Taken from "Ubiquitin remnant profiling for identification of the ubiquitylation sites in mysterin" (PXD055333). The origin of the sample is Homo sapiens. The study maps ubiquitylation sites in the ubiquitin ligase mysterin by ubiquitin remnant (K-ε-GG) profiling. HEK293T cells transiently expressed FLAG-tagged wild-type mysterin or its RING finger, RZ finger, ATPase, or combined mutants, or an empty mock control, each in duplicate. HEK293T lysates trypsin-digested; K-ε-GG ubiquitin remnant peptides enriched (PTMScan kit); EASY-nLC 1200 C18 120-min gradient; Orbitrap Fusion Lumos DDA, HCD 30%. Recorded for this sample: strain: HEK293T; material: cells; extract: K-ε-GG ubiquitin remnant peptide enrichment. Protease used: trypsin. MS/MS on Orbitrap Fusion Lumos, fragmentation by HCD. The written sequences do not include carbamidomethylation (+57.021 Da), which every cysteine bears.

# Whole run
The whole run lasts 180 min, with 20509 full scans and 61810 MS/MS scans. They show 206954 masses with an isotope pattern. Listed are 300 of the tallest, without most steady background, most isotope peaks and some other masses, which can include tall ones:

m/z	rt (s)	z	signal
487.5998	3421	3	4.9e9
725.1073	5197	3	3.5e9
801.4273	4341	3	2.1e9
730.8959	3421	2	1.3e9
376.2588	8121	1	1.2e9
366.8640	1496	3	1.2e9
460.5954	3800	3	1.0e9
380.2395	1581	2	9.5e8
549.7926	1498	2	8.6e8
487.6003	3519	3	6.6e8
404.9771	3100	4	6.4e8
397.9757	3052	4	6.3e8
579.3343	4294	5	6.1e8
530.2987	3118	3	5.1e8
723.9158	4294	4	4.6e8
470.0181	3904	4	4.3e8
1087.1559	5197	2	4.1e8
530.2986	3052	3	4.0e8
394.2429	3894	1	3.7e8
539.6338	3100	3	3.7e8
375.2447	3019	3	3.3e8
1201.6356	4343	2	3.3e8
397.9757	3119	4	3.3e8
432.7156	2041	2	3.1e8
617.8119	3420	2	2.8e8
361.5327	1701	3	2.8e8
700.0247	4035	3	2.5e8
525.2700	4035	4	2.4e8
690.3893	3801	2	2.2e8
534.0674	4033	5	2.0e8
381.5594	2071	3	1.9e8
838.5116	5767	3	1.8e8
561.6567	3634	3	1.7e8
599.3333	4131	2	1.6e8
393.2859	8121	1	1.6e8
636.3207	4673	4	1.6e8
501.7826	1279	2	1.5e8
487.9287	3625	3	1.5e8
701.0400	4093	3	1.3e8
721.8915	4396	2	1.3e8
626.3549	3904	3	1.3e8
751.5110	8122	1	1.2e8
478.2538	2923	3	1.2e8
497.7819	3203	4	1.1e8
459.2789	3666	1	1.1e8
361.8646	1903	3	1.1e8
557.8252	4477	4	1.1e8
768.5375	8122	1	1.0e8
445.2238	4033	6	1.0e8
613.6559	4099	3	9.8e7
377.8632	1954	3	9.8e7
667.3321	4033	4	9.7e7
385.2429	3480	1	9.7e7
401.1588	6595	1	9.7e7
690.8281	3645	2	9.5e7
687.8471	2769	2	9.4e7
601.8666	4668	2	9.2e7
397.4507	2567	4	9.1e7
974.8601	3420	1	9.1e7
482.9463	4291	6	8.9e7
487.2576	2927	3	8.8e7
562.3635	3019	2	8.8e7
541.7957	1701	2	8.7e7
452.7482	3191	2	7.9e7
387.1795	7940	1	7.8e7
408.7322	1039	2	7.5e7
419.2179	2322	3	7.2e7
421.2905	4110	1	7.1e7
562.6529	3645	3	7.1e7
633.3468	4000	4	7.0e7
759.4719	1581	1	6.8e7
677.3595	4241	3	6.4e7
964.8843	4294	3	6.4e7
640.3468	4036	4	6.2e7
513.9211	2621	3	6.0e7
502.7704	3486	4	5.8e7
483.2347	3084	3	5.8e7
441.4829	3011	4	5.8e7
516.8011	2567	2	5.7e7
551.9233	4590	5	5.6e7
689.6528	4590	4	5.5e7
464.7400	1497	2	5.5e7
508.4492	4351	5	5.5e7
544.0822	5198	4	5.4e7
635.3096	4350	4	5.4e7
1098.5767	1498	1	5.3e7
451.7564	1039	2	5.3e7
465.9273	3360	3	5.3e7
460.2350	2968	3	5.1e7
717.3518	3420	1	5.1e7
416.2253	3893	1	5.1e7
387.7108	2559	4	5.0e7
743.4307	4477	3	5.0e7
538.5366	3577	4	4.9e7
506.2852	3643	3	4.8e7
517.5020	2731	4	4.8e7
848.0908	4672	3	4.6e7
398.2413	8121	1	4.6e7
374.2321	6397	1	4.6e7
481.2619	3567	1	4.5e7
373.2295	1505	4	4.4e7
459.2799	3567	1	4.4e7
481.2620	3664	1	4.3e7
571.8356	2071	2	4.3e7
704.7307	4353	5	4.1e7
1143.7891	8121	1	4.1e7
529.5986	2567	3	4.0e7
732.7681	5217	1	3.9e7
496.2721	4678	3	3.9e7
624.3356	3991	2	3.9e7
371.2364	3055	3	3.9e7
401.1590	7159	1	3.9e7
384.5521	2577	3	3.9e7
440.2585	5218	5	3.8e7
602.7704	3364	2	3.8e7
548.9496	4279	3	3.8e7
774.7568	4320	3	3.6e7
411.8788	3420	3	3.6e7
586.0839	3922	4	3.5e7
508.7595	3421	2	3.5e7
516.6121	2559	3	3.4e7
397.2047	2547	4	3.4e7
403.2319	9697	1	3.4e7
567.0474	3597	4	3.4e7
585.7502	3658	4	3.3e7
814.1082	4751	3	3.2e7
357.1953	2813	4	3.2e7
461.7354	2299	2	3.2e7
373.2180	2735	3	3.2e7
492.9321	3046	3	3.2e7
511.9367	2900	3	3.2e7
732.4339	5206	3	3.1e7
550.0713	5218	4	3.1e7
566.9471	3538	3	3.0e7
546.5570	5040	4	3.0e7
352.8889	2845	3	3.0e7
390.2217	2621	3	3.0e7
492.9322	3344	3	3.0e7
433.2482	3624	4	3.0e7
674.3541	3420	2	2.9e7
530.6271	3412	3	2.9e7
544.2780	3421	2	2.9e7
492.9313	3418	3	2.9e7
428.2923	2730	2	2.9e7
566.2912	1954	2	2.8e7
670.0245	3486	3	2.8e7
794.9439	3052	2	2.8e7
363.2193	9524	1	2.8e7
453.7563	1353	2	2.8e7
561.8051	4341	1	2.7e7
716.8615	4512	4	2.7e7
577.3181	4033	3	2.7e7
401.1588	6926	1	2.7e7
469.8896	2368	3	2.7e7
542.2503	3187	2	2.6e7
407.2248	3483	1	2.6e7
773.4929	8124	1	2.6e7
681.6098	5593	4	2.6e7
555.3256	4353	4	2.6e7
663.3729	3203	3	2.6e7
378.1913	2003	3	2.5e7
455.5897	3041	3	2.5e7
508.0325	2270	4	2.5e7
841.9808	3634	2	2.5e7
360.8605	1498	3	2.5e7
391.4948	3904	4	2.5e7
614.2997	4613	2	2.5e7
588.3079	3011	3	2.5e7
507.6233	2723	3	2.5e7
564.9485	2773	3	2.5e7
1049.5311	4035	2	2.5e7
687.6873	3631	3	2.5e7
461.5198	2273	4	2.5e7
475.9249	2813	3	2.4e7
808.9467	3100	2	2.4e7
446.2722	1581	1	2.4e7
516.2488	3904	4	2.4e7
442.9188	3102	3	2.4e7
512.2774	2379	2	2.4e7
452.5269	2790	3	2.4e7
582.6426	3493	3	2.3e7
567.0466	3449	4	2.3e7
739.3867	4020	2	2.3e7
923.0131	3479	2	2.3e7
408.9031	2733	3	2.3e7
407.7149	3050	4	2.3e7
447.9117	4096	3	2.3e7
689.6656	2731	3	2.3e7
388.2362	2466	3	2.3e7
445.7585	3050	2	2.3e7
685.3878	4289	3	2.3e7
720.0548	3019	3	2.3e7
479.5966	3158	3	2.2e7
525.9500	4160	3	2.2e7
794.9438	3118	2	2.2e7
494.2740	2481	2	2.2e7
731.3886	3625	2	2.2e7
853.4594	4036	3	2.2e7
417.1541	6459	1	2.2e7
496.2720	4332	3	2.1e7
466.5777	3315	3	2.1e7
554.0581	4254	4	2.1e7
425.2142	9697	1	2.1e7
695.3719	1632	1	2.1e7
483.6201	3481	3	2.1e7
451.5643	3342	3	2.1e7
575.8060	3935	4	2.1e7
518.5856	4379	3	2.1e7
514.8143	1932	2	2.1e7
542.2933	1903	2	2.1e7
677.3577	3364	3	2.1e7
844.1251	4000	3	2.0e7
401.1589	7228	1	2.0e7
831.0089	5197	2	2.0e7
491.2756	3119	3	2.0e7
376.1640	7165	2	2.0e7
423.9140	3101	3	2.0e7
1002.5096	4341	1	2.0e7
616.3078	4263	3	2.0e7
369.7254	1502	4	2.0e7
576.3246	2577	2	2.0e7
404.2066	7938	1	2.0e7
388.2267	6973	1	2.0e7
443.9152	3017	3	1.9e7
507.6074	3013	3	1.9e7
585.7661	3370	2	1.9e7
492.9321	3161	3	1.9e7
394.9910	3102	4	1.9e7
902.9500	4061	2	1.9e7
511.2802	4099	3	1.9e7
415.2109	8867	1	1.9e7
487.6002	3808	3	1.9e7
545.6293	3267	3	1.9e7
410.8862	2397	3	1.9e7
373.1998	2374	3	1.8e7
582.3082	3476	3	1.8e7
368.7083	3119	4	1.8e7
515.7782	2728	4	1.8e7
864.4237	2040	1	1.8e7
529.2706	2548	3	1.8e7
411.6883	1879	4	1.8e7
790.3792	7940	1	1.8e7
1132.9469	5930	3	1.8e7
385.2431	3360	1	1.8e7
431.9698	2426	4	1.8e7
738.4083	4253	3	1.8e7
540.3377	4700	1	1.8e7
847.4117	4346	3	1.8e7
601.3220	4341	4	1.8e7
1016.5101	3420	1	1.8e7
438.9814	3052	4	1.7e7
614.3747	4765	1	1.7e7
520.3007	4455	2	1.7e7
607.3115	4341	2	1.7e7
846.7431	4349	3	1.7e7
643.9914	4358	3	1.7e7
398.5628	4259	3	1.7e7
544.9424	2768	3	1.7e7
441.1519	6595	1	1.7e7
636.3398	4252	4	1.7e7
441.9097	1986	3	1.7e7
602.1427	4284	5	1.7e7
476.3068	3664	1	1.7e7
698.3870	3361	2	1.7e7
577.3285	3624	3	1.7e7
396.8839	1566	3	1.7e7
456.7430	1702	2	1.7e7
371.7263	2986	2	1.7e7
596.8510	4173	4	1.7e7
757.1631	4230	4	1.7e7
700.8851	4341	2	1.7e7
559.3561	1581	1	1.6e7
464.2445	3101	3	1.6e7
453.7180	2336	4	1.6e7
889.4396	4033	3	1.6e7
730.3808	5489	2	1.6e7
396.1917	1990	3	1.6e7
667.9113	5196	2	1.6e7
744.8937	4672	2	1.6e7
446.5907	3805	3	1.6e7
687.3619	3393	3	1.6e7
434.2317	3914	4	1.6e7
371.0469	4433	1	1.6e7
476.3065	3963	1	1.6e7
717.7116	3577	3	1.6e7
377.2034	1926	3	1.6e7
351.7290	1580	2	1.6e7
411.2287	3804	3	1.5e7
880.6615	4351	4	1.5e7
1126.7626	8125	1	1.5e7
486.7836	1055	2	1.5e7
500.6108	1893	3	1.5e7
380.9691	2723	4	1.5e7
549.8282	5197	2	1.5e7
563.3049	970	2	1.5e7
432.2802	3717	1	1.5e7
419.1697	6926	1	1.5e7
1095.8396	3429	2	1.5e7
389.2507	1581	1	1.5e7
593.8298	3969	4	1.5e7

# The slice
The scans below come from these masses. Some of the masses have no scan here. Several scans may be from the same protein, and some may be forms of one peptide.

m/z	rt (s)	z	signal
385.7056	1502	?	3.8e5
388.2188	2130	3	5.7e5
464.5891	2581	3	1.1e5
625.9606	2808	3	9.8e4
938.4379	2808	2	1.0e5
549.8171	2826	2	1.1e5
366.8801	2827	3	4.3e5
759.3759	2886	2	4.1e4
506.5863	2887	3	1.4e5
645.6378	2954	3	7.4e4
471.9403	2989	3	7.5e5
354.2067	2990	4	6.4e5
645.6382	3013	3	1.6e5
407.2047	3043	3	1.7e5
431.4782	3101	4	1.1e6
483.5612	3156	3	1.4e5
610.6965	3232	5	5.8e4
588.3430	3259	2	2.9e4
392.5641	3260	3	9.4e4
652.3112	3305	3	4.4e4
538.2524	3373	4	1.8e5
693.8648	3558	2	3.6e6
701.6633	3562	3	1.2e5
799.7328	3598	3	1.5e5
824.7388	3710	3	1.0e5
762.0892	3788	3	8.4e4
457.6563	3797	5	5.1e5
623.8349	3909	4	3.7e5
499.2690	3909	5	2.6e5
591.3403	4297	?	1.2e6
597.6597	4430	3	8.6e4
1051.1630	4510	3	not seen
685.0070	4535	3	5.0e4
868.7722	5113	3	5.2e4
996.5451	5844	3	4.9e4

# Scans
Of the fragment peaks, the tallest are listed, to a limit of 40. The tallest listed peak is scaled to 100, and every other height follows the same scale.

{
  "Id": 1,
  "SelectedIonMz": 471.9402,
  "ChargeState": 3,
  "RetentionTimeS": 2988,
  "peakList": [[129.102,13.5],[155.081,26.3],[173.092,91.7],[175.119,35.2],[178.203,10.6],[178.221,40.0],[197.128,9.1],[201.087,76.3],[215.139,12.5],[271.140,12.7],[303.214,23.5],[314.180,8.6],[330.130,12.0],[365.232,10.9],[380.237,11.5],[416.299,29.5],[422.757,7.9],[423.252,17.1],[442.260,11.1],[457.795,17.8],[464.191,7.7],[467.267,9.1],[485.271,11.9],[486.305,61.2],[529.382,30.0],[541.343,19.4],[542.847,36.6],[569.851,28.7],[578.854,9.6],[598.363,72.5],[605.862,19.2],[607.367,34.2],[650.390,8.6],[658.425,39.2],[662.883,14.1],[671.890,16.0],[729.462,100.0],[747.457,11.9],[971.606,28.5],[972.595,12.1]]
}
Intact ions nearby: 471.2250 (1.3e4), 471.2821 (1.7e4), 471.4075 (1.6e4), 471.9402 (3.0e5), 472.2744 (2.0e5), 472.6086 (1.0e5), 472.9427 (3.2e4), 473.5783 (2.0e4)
Suggested sequence: AEELK[GG]AELLKR (confidence 99%)
Annotated peaks:
175.12 → y1
303.21 → y2
416.30 → y3
529.38 → y4
658.43 → y5
729.46 → y6
365.23 → y6(2+)
971.61 → y7
486.31 → y7(2+)
542.85 → y8(2+)
607.37 → y9(2+)
671.89 → y10(2+)
201.09 → b2
330.13 → b3
598.36 → y9-H2O(2+)
662.88 → y10-H2O(2+)
173.09 → a2
314.18 → int(K[GG]A)
485.27 → int(ELK[GG])

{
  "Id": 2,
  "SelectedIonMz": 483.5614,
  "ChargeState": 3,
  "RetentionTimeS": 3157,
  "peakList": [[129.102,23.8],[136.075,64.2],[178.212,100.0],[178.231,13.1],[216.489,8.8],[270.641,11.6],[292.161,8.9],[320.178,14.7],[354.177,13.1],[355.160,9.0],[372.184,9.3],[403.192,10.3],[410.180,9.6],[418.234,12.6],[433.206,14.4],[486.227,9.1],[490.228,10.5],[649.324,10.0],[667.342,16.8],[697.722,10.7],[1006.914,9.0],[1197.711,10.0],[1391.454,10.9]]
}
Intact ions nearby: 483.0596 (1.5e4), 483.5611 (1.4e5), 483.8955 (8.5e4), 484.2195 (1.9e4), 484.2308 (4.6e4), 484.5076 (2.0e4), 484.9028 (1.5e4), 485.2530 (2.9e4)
Suggested sequence: YKFEVYEK[GG]ND (confidence 90%)
Annotated peaks:
490.23 → y3
292.16 → b2
667.34 → b5
649.32 → b5-H2O
136.08 → Imm-Y

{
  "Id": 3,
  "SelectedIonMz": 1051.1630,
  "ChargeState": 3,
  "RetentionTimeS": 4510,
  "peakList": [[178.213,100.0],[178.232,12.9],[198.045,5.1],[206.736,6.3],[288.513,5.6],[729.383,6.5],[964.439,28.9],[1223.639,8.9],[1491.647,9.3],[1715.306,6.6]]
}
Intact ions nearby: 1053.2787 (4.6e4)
Suggested sequence: K[GG]MGQAVPAPTGAPPGGQPDYSAAWAEYYR isolated at M+1 (confidence 60%); other (confidence 40%)
Annotated peaks:
1491.65 → y12
964.44 → y17(2+)
729.38 → b6
1223.64 → b12

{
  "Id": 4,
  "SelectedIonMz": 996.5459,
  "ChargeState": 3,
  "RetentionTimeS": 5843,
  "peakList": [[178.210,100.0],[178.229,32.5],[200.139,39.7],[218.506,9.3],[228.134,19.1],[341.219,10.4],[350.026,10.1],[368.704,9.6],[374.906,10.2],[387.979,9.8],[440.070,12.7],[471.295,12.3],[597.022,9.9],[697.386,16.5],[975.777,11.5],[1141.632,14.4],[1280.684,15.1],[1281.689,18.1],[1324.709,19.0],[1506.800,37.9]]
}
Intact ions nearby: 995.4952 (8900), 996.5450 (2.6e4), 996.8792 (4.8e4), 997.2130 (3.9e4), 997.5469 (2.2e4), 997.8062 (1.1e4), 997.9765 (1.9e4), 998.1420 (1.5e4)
Suggested sequence: NLISPDLGVVFLNVPENLK[GG]NPEPNIK (confidence 60%); other (confidence 40%)
Annotated peaks:
471.30 → y4
697.39 → y6
1280.68 → y10
1506.80 → y12
228.13 → b2
341.22 → b3
200.14 → a2
1281.69 → y10 M+1

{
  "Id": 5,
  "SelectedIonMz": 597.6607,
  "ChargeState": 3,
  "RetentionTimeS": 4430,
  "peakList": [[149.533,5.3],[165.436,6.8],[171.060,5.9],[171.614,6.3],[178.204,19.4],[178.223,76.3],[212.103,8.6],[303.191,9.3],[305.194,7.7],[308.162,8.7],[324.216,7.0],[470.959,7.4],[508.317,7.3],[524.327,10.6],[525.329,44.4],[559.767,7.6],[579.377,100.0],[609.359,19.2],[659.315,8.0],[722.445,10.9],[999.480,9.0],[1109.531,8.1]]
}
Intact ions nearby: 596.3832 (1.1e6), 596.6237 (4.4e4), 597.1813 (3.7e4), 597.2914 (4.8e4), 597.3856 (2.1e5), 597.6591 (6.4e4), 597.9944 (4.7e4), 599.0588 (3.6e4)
Suggested sequence: NPSIK[GG]SAEQLTTFLK (confidence 90%)
Annotated peaks:
508.32 → y4
609.36 → y5
722.45 → y6
212.10 → b2

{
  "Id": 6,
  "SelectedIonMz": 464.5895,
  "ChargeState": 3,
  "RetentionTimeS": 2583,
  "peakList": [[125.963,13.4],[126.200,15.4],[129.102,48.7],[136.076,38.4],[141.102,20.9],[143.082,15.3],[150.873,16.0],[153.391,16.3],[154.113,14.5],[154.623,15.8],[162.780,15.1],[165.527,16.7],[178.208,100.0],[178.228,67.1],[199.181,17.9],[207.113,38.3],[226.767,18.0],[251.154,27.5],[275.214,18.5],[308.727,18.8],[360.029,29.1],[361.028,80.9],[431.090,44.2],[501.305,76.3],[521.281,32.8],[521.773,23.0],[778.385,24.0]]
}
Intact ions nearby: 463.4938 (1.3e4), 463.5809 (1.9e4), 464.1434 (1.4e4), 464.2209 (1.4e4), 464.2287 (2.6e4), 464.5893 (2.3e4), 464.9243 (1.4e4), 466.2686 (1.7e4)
Suggested sequence: DYK[GG]SAVIPEKK (confidence 60%); other (confidence 40%)
Annotated peaks:
501.31 → y4
251.15 → y4(2+)
778.39 → b6
129.10 → y1-H2O
136.08 → Imm-Y

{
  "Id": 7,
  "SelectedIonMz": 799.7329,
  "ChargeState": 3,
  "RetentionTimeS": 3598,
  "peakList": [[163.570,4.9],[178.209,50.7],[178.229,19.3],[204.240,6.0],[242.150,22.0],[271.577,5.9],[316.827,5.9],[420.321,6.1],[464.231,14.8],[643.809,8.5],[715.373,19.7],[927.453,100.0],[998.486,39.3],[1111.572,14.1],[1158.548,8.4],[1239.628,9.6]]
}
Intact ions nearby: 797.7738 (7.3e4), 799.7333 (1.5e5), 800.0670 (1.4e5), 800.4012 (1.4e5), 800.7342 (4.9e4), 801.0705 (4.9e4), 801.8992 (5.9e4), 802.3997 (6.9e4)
Suggested sequence: IQQESGCK[GG]IQIAPDSGGLPER (confidence 90%)
Annotated peaks:
715.37 → y7
927.45 → y9
464.23 → y9(2+)
998.49 → y10
1111.57 → y11
1239.63 → y12
242.15 → b2
1158.55 → b9
643.81 → b10(2+)

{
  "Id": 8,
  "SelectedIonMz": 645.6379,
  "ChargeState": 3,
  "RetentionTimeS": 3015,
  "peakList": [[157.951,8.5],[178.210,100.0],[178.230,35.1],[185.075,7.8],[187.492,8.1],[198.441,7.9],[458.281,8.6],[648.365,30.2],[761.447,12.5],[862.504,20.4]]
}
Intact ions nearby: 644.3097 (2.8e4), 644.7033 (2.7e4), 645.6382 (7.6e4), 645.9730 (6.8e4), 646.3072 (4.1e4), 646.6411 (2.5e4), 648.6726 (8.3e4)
Suggested sequence: SPSDSGYSYETIGK[GG]TTK (confidence 55%); other (confidence 45%)
Annotated peaks:
648.37 → y5
761.45 → y6
862.50 → y7

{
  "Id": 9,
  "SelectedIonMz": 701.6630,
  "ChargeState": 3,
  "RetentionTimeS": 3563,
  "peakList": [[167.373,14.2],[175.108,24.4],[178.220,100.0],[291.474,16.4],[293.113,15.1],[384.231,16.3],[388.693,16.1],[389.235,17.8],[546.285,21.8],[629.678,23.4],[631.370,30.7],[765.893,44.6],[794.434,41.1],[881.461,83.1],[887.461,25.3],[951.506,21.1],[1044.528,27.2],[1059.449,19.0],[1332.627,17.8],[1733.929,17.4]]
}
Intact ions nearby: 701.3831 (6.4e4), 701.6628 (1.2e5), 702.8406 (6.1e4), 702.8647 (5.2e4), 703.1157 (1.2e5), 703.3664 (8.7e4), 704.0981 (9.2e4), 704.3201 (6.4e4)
Suggested sequence: TTK[GG]TPEDGDYSYEIIEK (confidence 90%)
Annotated peaks:
389.24 → y3
631.37 → y5
794.43 → y6
881.46 → y7
1044.53 → y8
546.29 → b4
1059.45 → b9
175.11 → a2
293.11 → int(YE)

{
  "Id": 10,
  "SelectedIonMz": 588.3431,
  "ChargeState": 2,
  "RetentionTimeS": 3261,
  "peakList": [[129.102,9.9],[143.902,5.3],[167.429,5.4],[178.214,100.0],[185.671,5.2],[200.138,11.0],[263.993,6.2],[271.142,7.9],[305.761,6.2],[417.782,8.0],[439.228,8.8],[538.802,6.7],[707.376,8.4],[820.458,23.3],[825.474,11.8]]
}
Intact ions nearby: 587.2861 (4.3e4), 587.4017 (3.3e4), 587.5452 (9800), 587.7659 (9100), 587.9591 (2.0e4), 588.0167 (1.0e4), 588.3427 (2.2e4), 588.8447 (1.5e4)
Suggested sequence: LK[GG]IVQEFGK (confidence 90%)
Annotated peaks:
707.38 → y6
820.46 → y7
825.47 → b6
129.10 → y1-H2O

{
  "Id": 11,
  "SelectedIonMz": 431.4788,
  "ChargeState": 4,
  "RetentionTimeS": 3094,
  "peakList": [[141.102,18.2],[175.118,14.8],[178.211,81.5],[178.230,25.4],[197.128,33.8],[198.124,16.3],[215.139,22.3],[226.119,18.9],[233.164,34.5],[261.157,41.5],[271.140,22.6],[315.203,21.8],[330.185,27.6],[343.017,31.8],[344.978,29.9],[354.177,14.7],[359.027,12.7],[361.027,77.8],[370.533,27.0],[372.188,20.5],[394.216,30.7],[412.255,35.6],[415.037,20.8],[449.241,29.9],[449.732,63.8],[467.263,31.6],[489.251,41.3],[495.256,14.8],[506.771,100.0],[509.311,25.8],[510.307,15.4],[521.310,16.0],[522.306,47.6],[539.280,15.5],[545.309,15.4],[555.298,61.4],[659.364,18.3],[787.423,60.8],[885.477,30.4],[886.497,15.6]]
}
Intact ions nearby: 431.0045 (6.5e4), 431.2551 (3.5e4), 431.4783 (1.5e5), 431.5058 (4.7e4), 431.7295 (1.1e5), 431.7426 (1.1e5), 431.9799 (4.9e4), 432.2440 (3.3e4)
Suggested sequence: ELK[GG]EPPQGAHFLSR (confidence 90%)
Annotated peaks:
175.12 → y1
522.31 → y4
659.36 → y5
330.19 → y5(2+)
787.42 → y7
394.22 → y7(2+)
506.77 → y9(2+)
555.30 → y10(2+)
370.53 → y10(3+)
449.24 → y8-H2O(2+)
449.73 → y8-NH3(2+)
467.26 → b3-H2O
215.14 → a2
198.12 → int(PQ-CO)
226.12 → int(PQ)
354.18 → int(PQGA)
372.19 → int(K[GG]E)

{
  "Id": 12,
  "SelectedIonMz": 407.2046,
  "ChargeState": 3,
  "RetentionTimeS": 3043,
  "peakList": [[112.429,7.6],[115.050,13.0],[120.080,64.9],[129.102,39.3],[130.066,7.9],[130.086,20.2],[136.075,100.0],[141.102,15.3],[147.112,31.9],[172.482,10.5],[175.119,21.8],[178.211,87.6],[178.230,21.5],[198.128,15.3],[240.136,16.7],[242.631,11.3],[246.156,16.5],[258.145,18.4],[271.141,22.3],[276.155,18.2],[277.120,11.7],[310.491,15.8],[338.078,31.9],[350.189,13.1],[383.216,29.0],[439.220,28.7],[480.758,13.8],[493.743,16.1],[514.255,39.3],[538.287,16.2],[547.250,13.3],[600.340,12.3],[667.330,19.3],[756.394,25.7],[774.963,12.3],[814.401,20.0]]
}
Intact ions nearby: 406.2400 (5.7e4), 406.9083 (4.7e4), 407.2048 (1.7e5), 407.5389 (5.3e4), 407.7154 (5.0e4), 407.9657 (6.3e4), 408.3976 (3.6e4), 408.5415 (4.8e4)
Suggested sequence: YK[GG]FEVYEK (confidence 99%)
Annotated peaks:
147.11 → y1
276.16 → y2
439.22 → y3
538.29 → y4
667.33 → y5
814.40 → y6
129.10 → y1-H2O
130.09 → y1-NH3
258.15 → y2-H2O
130.07 → y2-NH3(2+)
120.08 → Imm-F
136.08 → Imm-Y

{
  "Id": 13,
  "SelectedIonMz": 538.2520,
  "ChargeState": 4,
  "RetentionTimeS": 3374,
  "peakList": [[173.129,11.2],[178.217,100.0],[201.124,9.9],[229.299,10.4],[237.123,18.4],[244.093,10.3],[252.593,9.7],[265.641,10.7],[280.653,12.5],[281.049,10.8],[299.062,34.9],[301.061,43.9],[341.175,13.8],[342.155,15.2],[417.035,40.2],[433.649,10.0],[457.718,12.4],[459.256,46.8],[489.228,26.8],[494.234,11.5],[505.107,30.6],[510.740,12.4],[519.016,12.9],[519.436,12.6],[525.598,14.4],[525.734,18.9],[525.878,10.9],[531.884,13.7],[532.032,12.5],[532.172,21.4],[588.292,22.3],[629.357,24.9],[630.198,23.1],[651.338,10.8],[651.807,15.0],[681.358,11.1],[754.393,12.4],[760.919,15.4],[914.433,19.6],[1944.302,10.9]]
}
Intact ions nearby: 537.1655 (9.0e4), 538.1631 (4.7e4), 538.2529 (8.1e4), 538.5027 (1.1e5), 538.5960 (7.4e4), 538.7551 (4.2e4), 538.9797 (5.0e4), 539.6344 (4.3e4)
Suggested sequence: GHFFVEDQIYCEK[GG]HAR (confidence 90%)
Annotated peaks:
754.39 → y5
914.43 → y6
457.72 → y6(2+)
342.16 → b3
489.23 → b4
588.29 → b5

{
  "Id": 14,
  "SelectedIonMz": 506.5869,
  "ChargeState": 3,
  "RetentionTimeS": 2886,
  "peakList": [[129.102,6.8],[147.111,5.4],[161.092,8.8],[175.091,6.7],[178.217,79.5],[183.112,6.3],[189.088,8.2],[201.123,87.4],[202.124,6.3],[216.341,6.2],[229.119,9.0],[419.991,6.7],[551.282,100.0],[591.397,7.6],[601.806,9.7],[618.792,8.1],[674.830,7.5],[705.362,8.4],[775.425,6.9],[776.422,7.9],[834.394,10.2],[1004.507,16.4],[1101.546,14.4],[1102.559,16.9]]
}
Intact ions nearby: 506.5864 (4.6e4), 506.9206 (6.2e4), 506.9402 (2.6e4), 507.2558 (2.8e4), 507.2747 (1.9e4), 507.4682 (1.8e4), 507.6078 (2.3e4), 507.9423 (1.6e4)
Suggested sequence: DLSTPGLEK[GG]DSGGK (confidence 98%)
Annotated peaks:
147.11 → y1
705.36 → y6
834.39 → y7
1004.51 → y9
1101.55 → y10
551.28 → y10(2+)
601.81 → y11(2+)
229.12 → b2
129.10 → y1-H2O
201.12 → a2
161.09 → int(ST-CO)
189.09 → int(ST)
202.12 → a2 M+1

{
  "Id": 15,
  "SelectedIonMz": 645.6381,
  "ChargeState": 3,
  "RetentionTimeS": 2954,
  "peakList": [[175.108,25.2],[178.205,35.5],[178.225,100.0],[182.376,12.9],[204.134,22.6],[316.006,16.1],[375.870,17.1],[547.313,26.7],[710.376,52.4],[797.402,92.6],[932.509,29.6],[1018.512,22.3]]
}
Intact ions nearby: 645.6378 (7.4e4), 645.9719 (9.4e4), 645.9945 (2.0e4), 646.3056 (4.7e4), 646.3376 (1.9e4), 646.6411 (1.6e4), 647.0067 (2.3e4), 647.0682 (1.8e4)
Suggested sequence: TTK[GG]SPSDSGYSYETIGK (confidence 90%)
Annotated peaks:
204.13 → y2
547.31 → y5
710.38 → y6
797.40 → y7
175.11 → a2

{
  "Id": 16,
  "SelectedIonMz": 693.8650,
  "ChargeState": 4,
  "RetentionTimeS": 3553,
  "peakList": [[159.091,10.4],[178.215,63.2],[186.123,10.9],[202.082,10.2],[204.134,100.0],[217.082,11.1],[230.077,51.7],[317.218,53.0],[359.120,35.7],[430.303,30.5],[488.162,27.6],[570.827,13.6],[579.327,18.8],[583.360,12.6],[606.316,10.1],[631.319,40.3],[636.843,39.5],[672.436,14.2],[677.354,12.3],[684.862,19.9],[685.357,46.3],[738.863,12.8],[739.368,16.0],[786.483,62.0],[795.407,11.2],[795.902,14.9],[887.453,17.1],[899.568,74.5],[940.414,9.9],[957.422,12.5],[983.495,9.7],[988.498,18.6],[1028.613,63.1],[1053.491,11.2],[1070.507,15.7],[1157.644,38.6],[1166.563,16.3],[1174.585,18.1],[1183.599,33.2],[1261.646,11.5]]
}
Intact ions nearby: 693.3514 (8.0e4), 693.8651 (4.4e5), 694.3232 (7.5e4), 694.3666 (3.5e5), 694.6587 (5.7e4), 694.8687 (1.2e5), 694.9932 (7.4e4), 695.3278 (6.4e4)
Suggested sequence: not identified

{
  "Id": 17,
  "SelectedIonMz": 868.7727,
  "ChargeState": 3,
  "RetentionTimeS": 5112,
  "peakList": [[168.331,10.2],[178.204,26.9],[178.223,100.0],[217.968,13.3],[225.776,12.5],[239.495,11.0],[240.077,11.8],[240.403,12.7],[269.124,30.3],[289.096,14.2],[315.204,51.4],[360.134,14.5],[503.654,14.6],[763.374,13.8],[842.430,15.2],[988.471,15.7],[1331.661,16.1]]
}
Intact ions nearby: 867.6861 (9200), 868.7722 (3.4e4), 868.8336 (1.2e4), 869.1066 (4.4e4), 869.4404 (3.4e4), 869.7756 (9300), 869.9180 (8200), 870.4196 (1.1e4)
Suggested sequence: AGCAVTSLLASELTK[GG]DDAMAAVPAK (confidence 60%); other (confidence 40%)
Annotated peaks:
315.20 → y3
988.47 → y10
1331.66 → y12
289.10 → b3
360.13 → b4

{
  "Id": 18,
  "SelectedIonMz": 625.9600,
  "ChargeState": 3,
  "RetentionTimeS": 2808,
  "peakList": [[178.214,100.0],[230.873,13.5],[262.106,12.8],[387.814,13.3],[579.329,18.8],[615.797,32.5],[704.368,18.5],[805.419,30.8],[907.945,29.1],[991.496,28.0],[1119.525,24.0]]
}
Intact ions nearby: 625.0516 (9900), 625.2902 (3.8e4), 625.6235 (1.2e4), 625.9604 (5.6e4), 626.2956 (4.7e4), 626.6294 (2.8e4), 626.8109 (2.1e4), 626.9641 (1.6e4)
Suggested sequence: [Gln->pyro-Glu]-QDTTSIQQGETASK[GG]ER (confidence 90%)
Annotated peaks:
704.37 → y5
805.42 → y6
991.50 → y8
1119.53 → y9
615.80 → y10-NH3(2+)

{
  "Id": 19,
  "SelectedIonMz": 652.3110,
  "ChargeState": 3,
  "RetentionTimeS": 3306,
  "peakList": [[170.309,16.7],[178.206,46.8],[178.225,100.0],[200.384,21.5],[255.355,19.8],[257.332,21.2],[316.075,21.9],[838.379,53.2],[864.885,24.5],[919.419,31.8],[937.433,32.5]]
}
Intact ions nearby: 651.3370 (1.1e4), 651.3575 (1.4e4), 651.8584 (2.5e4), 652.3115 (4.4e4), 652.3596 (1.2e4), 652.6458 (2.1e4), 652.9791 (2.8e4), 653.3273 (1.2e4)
Suggested sequence: IEK[GG]MSSEVVDSNPYSR (confidence 60%); other (confidence 40%)
Annotated peaks:
838.38 → y7
937.43 → y8
919.42 → b7

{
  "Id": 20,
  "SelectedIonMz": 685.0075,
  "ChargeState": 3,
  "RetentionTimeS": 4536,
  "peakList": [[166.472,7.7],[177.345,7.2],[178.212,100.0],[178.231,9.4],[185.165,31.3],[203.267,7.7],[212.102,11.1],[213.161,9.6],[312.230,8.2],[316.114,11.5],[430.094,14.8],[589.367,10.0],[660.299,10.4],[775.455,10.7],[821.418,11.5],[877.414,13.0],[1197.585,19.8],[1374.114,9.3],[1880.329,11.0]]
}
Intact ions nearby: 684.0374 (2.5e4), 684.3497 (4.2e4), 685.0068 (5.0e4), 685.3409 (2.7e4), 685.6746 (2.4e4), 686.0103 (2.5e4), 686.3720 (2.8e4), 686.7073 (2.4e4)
Suggested sequence: LVAEDLSQDCFWTK[GG]VK (confidence 85%); other (confidence 15%)
Annotated peaks:
589.37 → y4
775.46 → y5
1197.59 → y8
213.16 → b2
185.17 → a2
316.11 → int(AED)

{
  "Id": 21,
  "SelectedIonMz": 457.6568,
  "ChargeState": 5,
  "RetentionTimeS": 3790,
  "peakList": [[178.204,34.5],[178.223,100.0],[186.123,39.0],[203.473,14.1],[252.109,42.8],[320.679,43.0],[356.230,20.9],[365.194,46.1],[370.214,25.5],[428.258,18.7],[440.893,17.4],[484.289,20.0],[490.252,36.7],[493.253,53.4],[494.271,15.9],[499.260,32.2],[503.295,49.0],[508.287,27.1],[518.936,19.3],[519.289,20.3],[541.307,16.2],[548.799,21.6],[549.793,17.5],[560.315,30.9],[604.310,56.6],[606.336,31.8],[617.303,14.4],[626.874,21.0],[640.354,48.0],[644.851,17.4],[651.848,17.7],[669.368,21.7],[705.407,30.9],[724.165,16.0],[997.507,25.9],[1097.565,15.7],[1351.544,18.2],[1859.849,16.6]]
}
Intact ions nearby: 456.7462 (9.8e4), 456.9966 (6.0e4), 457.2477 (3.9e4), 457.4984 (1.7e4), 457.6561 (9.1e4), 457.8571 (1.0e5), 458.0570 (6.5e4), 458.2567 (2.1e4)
Suggested sequence: NHIQLVK[GG]LQVEEVHQLSR (confidence 99%)
Annotated peaks:
503.30 → y4
640.35 → y5
320.68 → y5(2+)
370.21 → y6(2+)
997.51 → y8
499.26 → y8(2+)
548.80 → y9(2+)
669.37 → y11(2+)
560.32 → y13(3+)
252.11 → b2
365.19 → b3
493.25 → b4
606.34 → b5
705.41 → b6
490.25 → y8-H2O(2+)
604.31 → y10-NH3(2+)
356.23 → int(K[GG]L)
484.29 → int(K[GG]LQ)

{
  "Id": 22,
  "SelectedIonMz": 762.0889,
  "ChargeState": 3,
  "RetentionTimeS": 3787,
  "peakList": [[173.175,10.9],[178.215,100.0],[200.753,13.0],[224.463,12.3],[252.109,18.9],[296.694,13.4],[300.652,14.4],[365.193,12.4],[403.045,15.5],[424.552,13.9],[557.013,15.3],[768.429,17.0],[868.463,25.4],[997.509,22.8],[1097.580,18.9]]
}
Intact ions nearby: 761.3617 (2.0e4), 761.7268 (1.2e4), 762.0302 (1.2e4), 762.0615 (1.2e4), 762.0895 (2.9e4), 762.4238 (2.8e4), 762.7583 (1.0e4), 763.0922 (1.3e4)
The same neutral mass as scan 21, in a different charge state and at about the same time. The peaks in common include scan 21's b2, b3 and y8.
Suggested sequence: NHIQLVK[GG]LQVEEVHQLSR (confidence 60%); other (confidence 40%)
Annotated peaks:
868.46 → y7
997.51 → y8
252.11 → b2
365.19 → b3

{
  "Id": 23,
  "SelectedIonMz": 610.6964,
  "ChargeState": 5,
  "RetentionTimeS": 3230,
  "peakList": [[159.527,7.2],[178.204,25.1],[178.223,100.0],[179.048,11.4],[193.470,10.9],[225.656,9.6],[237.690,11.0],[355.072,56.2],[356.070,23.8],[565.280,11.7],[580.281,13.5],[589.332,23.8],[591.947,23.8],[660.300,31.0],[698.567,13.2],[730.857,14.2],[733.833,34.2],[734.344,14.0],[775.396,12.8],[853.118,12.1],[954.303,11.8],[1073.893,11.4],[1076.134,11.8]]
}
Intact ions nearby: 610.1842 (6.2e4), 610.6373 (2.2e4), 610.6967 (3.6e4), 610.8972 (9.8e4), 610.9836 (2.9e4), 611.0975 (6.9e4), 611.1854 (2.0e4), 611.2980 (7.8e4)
Suggested sequence: QK[GG]GFHPHSKDPPLFCSCSHVTVVDR (confidence 30%); QKGFHPHSK[GG]DPPLFCSCSHVTVVDR (confidence 30%); other (confidence 40%)
Annotated peaks for the first candidate:
589.33 → y5
580.28 → y10(2+)
660.30 → y11(2+)
733.83 → y12(2+)
591.95 → y15(3+)

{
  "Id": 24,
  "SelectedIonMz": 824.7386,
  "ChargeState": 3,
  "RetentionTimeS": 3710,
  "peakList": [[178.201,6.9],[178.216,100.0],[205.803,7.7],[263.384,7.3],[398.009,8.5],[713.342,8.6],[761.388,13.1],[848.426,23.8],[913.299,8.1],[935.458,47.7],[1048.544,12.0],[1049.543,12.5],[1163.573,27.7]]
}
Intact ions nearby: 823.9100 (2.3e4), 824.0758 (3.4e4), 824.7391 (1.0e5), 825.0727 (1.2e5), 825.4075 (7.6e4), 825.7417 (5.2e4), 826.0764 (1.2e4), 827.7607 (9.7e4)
Suggested sequence: TPVK[GG]EPNSENVDISSGGGVTGWK (confidence 60%); other (confidence 40%)
Annotated peaks:
761.39 → y8
848.43 → y9
935.46 → y10
1048.54 → y11
1163.57 → y12
1049.54 → y11 M+1

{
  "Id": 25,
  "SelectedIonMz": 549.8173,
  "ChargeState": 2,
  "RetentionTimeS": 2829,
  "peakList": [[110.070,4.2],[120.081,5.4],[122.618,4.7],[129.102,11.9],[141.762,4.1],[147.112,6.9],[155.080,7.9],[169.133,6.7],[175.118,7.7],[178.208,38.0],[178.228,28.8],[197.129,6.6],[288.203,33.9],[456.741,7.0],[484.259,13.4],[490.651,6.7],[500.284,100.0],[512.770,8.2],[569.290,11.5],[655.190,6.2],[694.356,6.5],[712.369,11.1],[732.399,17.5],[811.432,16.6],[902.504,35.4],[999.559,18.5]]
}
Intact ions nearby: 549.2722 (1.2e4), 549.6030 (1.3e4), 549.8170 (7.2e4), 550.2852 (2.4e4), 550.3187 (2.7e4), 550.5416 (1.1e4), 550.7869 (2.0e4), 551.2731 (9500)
Suggested sequence: VPGISK[GG]DLR (confidence 99%)
Annotated peaks:
175.12 → y1
288.20 → y2
732.40 → y5
902.50 → y7
999.56 → y8
500.28 → y8(2+)
197.13 → b2
811.43 → b7
169.13 → a2
155.08 → int(PG)

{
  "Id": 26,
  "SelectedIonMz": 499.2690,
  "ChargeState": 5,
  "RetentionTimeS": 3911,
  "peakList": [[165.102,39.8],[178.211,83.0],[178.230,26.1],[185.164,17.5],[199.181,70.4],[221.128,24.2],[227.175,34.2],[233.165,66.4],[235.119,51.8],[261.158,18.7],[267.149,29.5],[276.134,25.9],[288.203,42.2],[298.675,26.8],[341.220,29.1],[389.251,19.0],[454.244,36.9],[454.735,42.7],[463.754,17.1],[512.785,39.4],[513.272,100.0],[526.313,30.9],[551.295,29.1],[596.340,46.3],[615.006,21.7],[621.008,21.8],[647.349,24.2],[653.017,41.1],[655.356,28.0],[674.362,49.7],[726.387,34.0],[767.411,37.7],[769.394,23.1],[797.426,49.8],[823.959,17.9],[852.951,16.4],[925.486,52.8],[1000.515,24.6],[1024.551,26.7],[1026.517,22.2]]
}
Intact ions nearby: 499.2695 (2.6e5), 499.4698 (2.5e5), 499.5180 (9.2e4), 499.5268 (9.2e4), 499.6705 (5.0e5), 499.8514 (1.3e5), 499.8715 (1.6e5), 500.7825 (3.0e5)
Suggested sequence: LFFQPHQAGLSK[GG]VQAAEHTLR (confidence 99%)
Annotated peaks:
288.20 → y2
389.25 → y3
526.31 → y4
655.36 → y5
726.39 → y6
797.43 → y7
925.49 → y8
1024.55 → y9
512.79 → y9(2+)
653.02 → y17(3+)
261.16 → b2
1026.52 → b9
454.24 → y8-H2O(2+)
454.74 → y8-NH3(2+)
852.95 → y15-H2O(2+)
233.17 → a2

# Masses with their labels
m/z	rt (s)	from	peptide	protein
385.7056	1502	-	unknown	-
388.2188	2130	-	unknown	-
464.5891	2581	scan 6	DYK[GG]SAVIPEKK (uncertain)	STAMBP, if the peptide is right
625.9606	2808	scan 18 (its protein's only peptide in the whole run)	[Gln->pyro-Glu]-QDTTSIQQGETASK[GG]ER	SLC35A1 (rests on one peptide)
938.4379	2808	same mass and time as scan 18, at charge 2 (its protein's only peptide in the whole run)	[Gln->pyro-Glu]-QDTTSIQQGETASK[GG]ER	SLC35A1 (rests on one peptide)
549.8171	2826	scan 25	VPGISK[GG]DLR	VPS45
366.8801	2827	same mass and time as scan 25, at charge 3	VPGISK[GG]DLR	VPS45
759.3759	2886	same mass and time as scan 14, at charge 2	DLSTPGLEK[GG]DSGGK	MAP1B
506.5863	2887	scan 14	DLSTPGLEK[GG]DSGGK	MAP1B
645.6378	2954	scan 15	TTK[GG]SPSDSGYSYETIGK	MAP1B
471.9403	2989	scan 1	AEELK[GG]AELLKR	STAMBP
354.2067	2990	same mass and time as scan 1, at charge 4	AEELK[GG]AELLKR	STAMBP
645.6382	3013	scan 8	SPSDSGYSYETIGK[GG]TTK (uncertain)	MAP1B, if the peptide is right
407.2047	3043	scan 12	YK[GG]FEVYEK	DHFR
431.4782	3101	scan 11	ELK[GG]EPPQGAHFLSR	DHFR
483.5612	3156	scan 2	YKFEVYEK[GG]ND	DHFR
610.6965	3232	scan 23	QK[GG]GFHPHSKDPPLFCSCSHVTVVDR (only a guess)	STAMBP, if the peptide is right
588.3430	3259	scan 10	LK[GG]IVQEFGK	STAMBP
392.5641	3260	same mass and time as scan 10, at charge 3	LK[GG]IVQEFGK	STAMBP
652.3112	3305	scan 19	IEK[GG]MSSEVVDSNPYSR (uncertain)	UBA5, if the peptide is right
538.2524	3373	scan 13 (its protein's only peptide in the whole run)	GHFFVEDQIYCEK[GG]HAR	PDLIM1 (rests on one peptide)
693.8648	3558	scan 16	unknown	-
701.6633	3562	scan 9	TTK[GG]TPEDGDYSYEIIEK	MAP1B
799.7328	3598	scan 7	IQQESGCK[GG]IQIAPDSGGLPER	FUBP1
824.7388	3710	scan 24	TPVK[GG]EPNSENVDISSGGGVTGWK (uncertain)	RAB10, if the peptide is right
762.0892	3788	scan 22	NHIQLVK[GG]LQVEEVHQLSR (uncertain)	DIABLO, if the peptide is right
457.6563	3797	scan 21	NHIQLVK[GG]LQVEEVHQLSR	DIABLO
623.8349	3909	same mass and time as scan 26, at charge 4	LFFQPHQAGLSK[GG]VQAAEHTLR	UBA5
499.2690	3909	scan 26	LFFQPHQAGLSK[GG]VQAAEHTLR	UBA5
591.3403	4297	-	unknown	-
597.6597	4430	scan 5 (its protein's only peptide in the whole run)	NPSIK[GG]SAEQLTTFLK	FRYL (rests on one peptide)
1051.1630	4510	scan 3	K[GG]MGQAVPAPTGAPPGGQPDYSAAWAEYYR isolated at M+1 (uncertain)	FUBP1, if the peptide is right
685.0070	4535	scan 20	LVAEDLSQDCFWTK[GG]VK	DIAPH1
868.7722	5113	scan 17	AGCAVTSLLASELTK[GG]DDAMAAVPAK (uncertain)	DIAPH1, if the peptide is right
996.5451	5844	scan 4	NLISPDLGVVFLNVPENLK[GG]NPEPNIK (uncertain)	MAP1B, if the peptide is right

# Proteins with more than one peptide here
- Scans 1 and 10: 2 peptides of STAM-binding protein (STAMBP, O95630). These scans cover residues 103-113 and 179-187 of its 424 residues. Scans 6 and 23 may belong here too.
- Scans 2, 11 and 12: 3 peptides of Dihydrofolate reductase (DHFR, P00374). These scans cover residues 79-92 and 178-187 of its 187 residues.
- Scans 9, 14 and 15: 3 peptides of Microtubule-associated protein 1B (MAP1B, P46821). These scans cover residues 1850-1863 and 1912-1945 of its 2468 residues. Scans 4 and 8 may belong here too.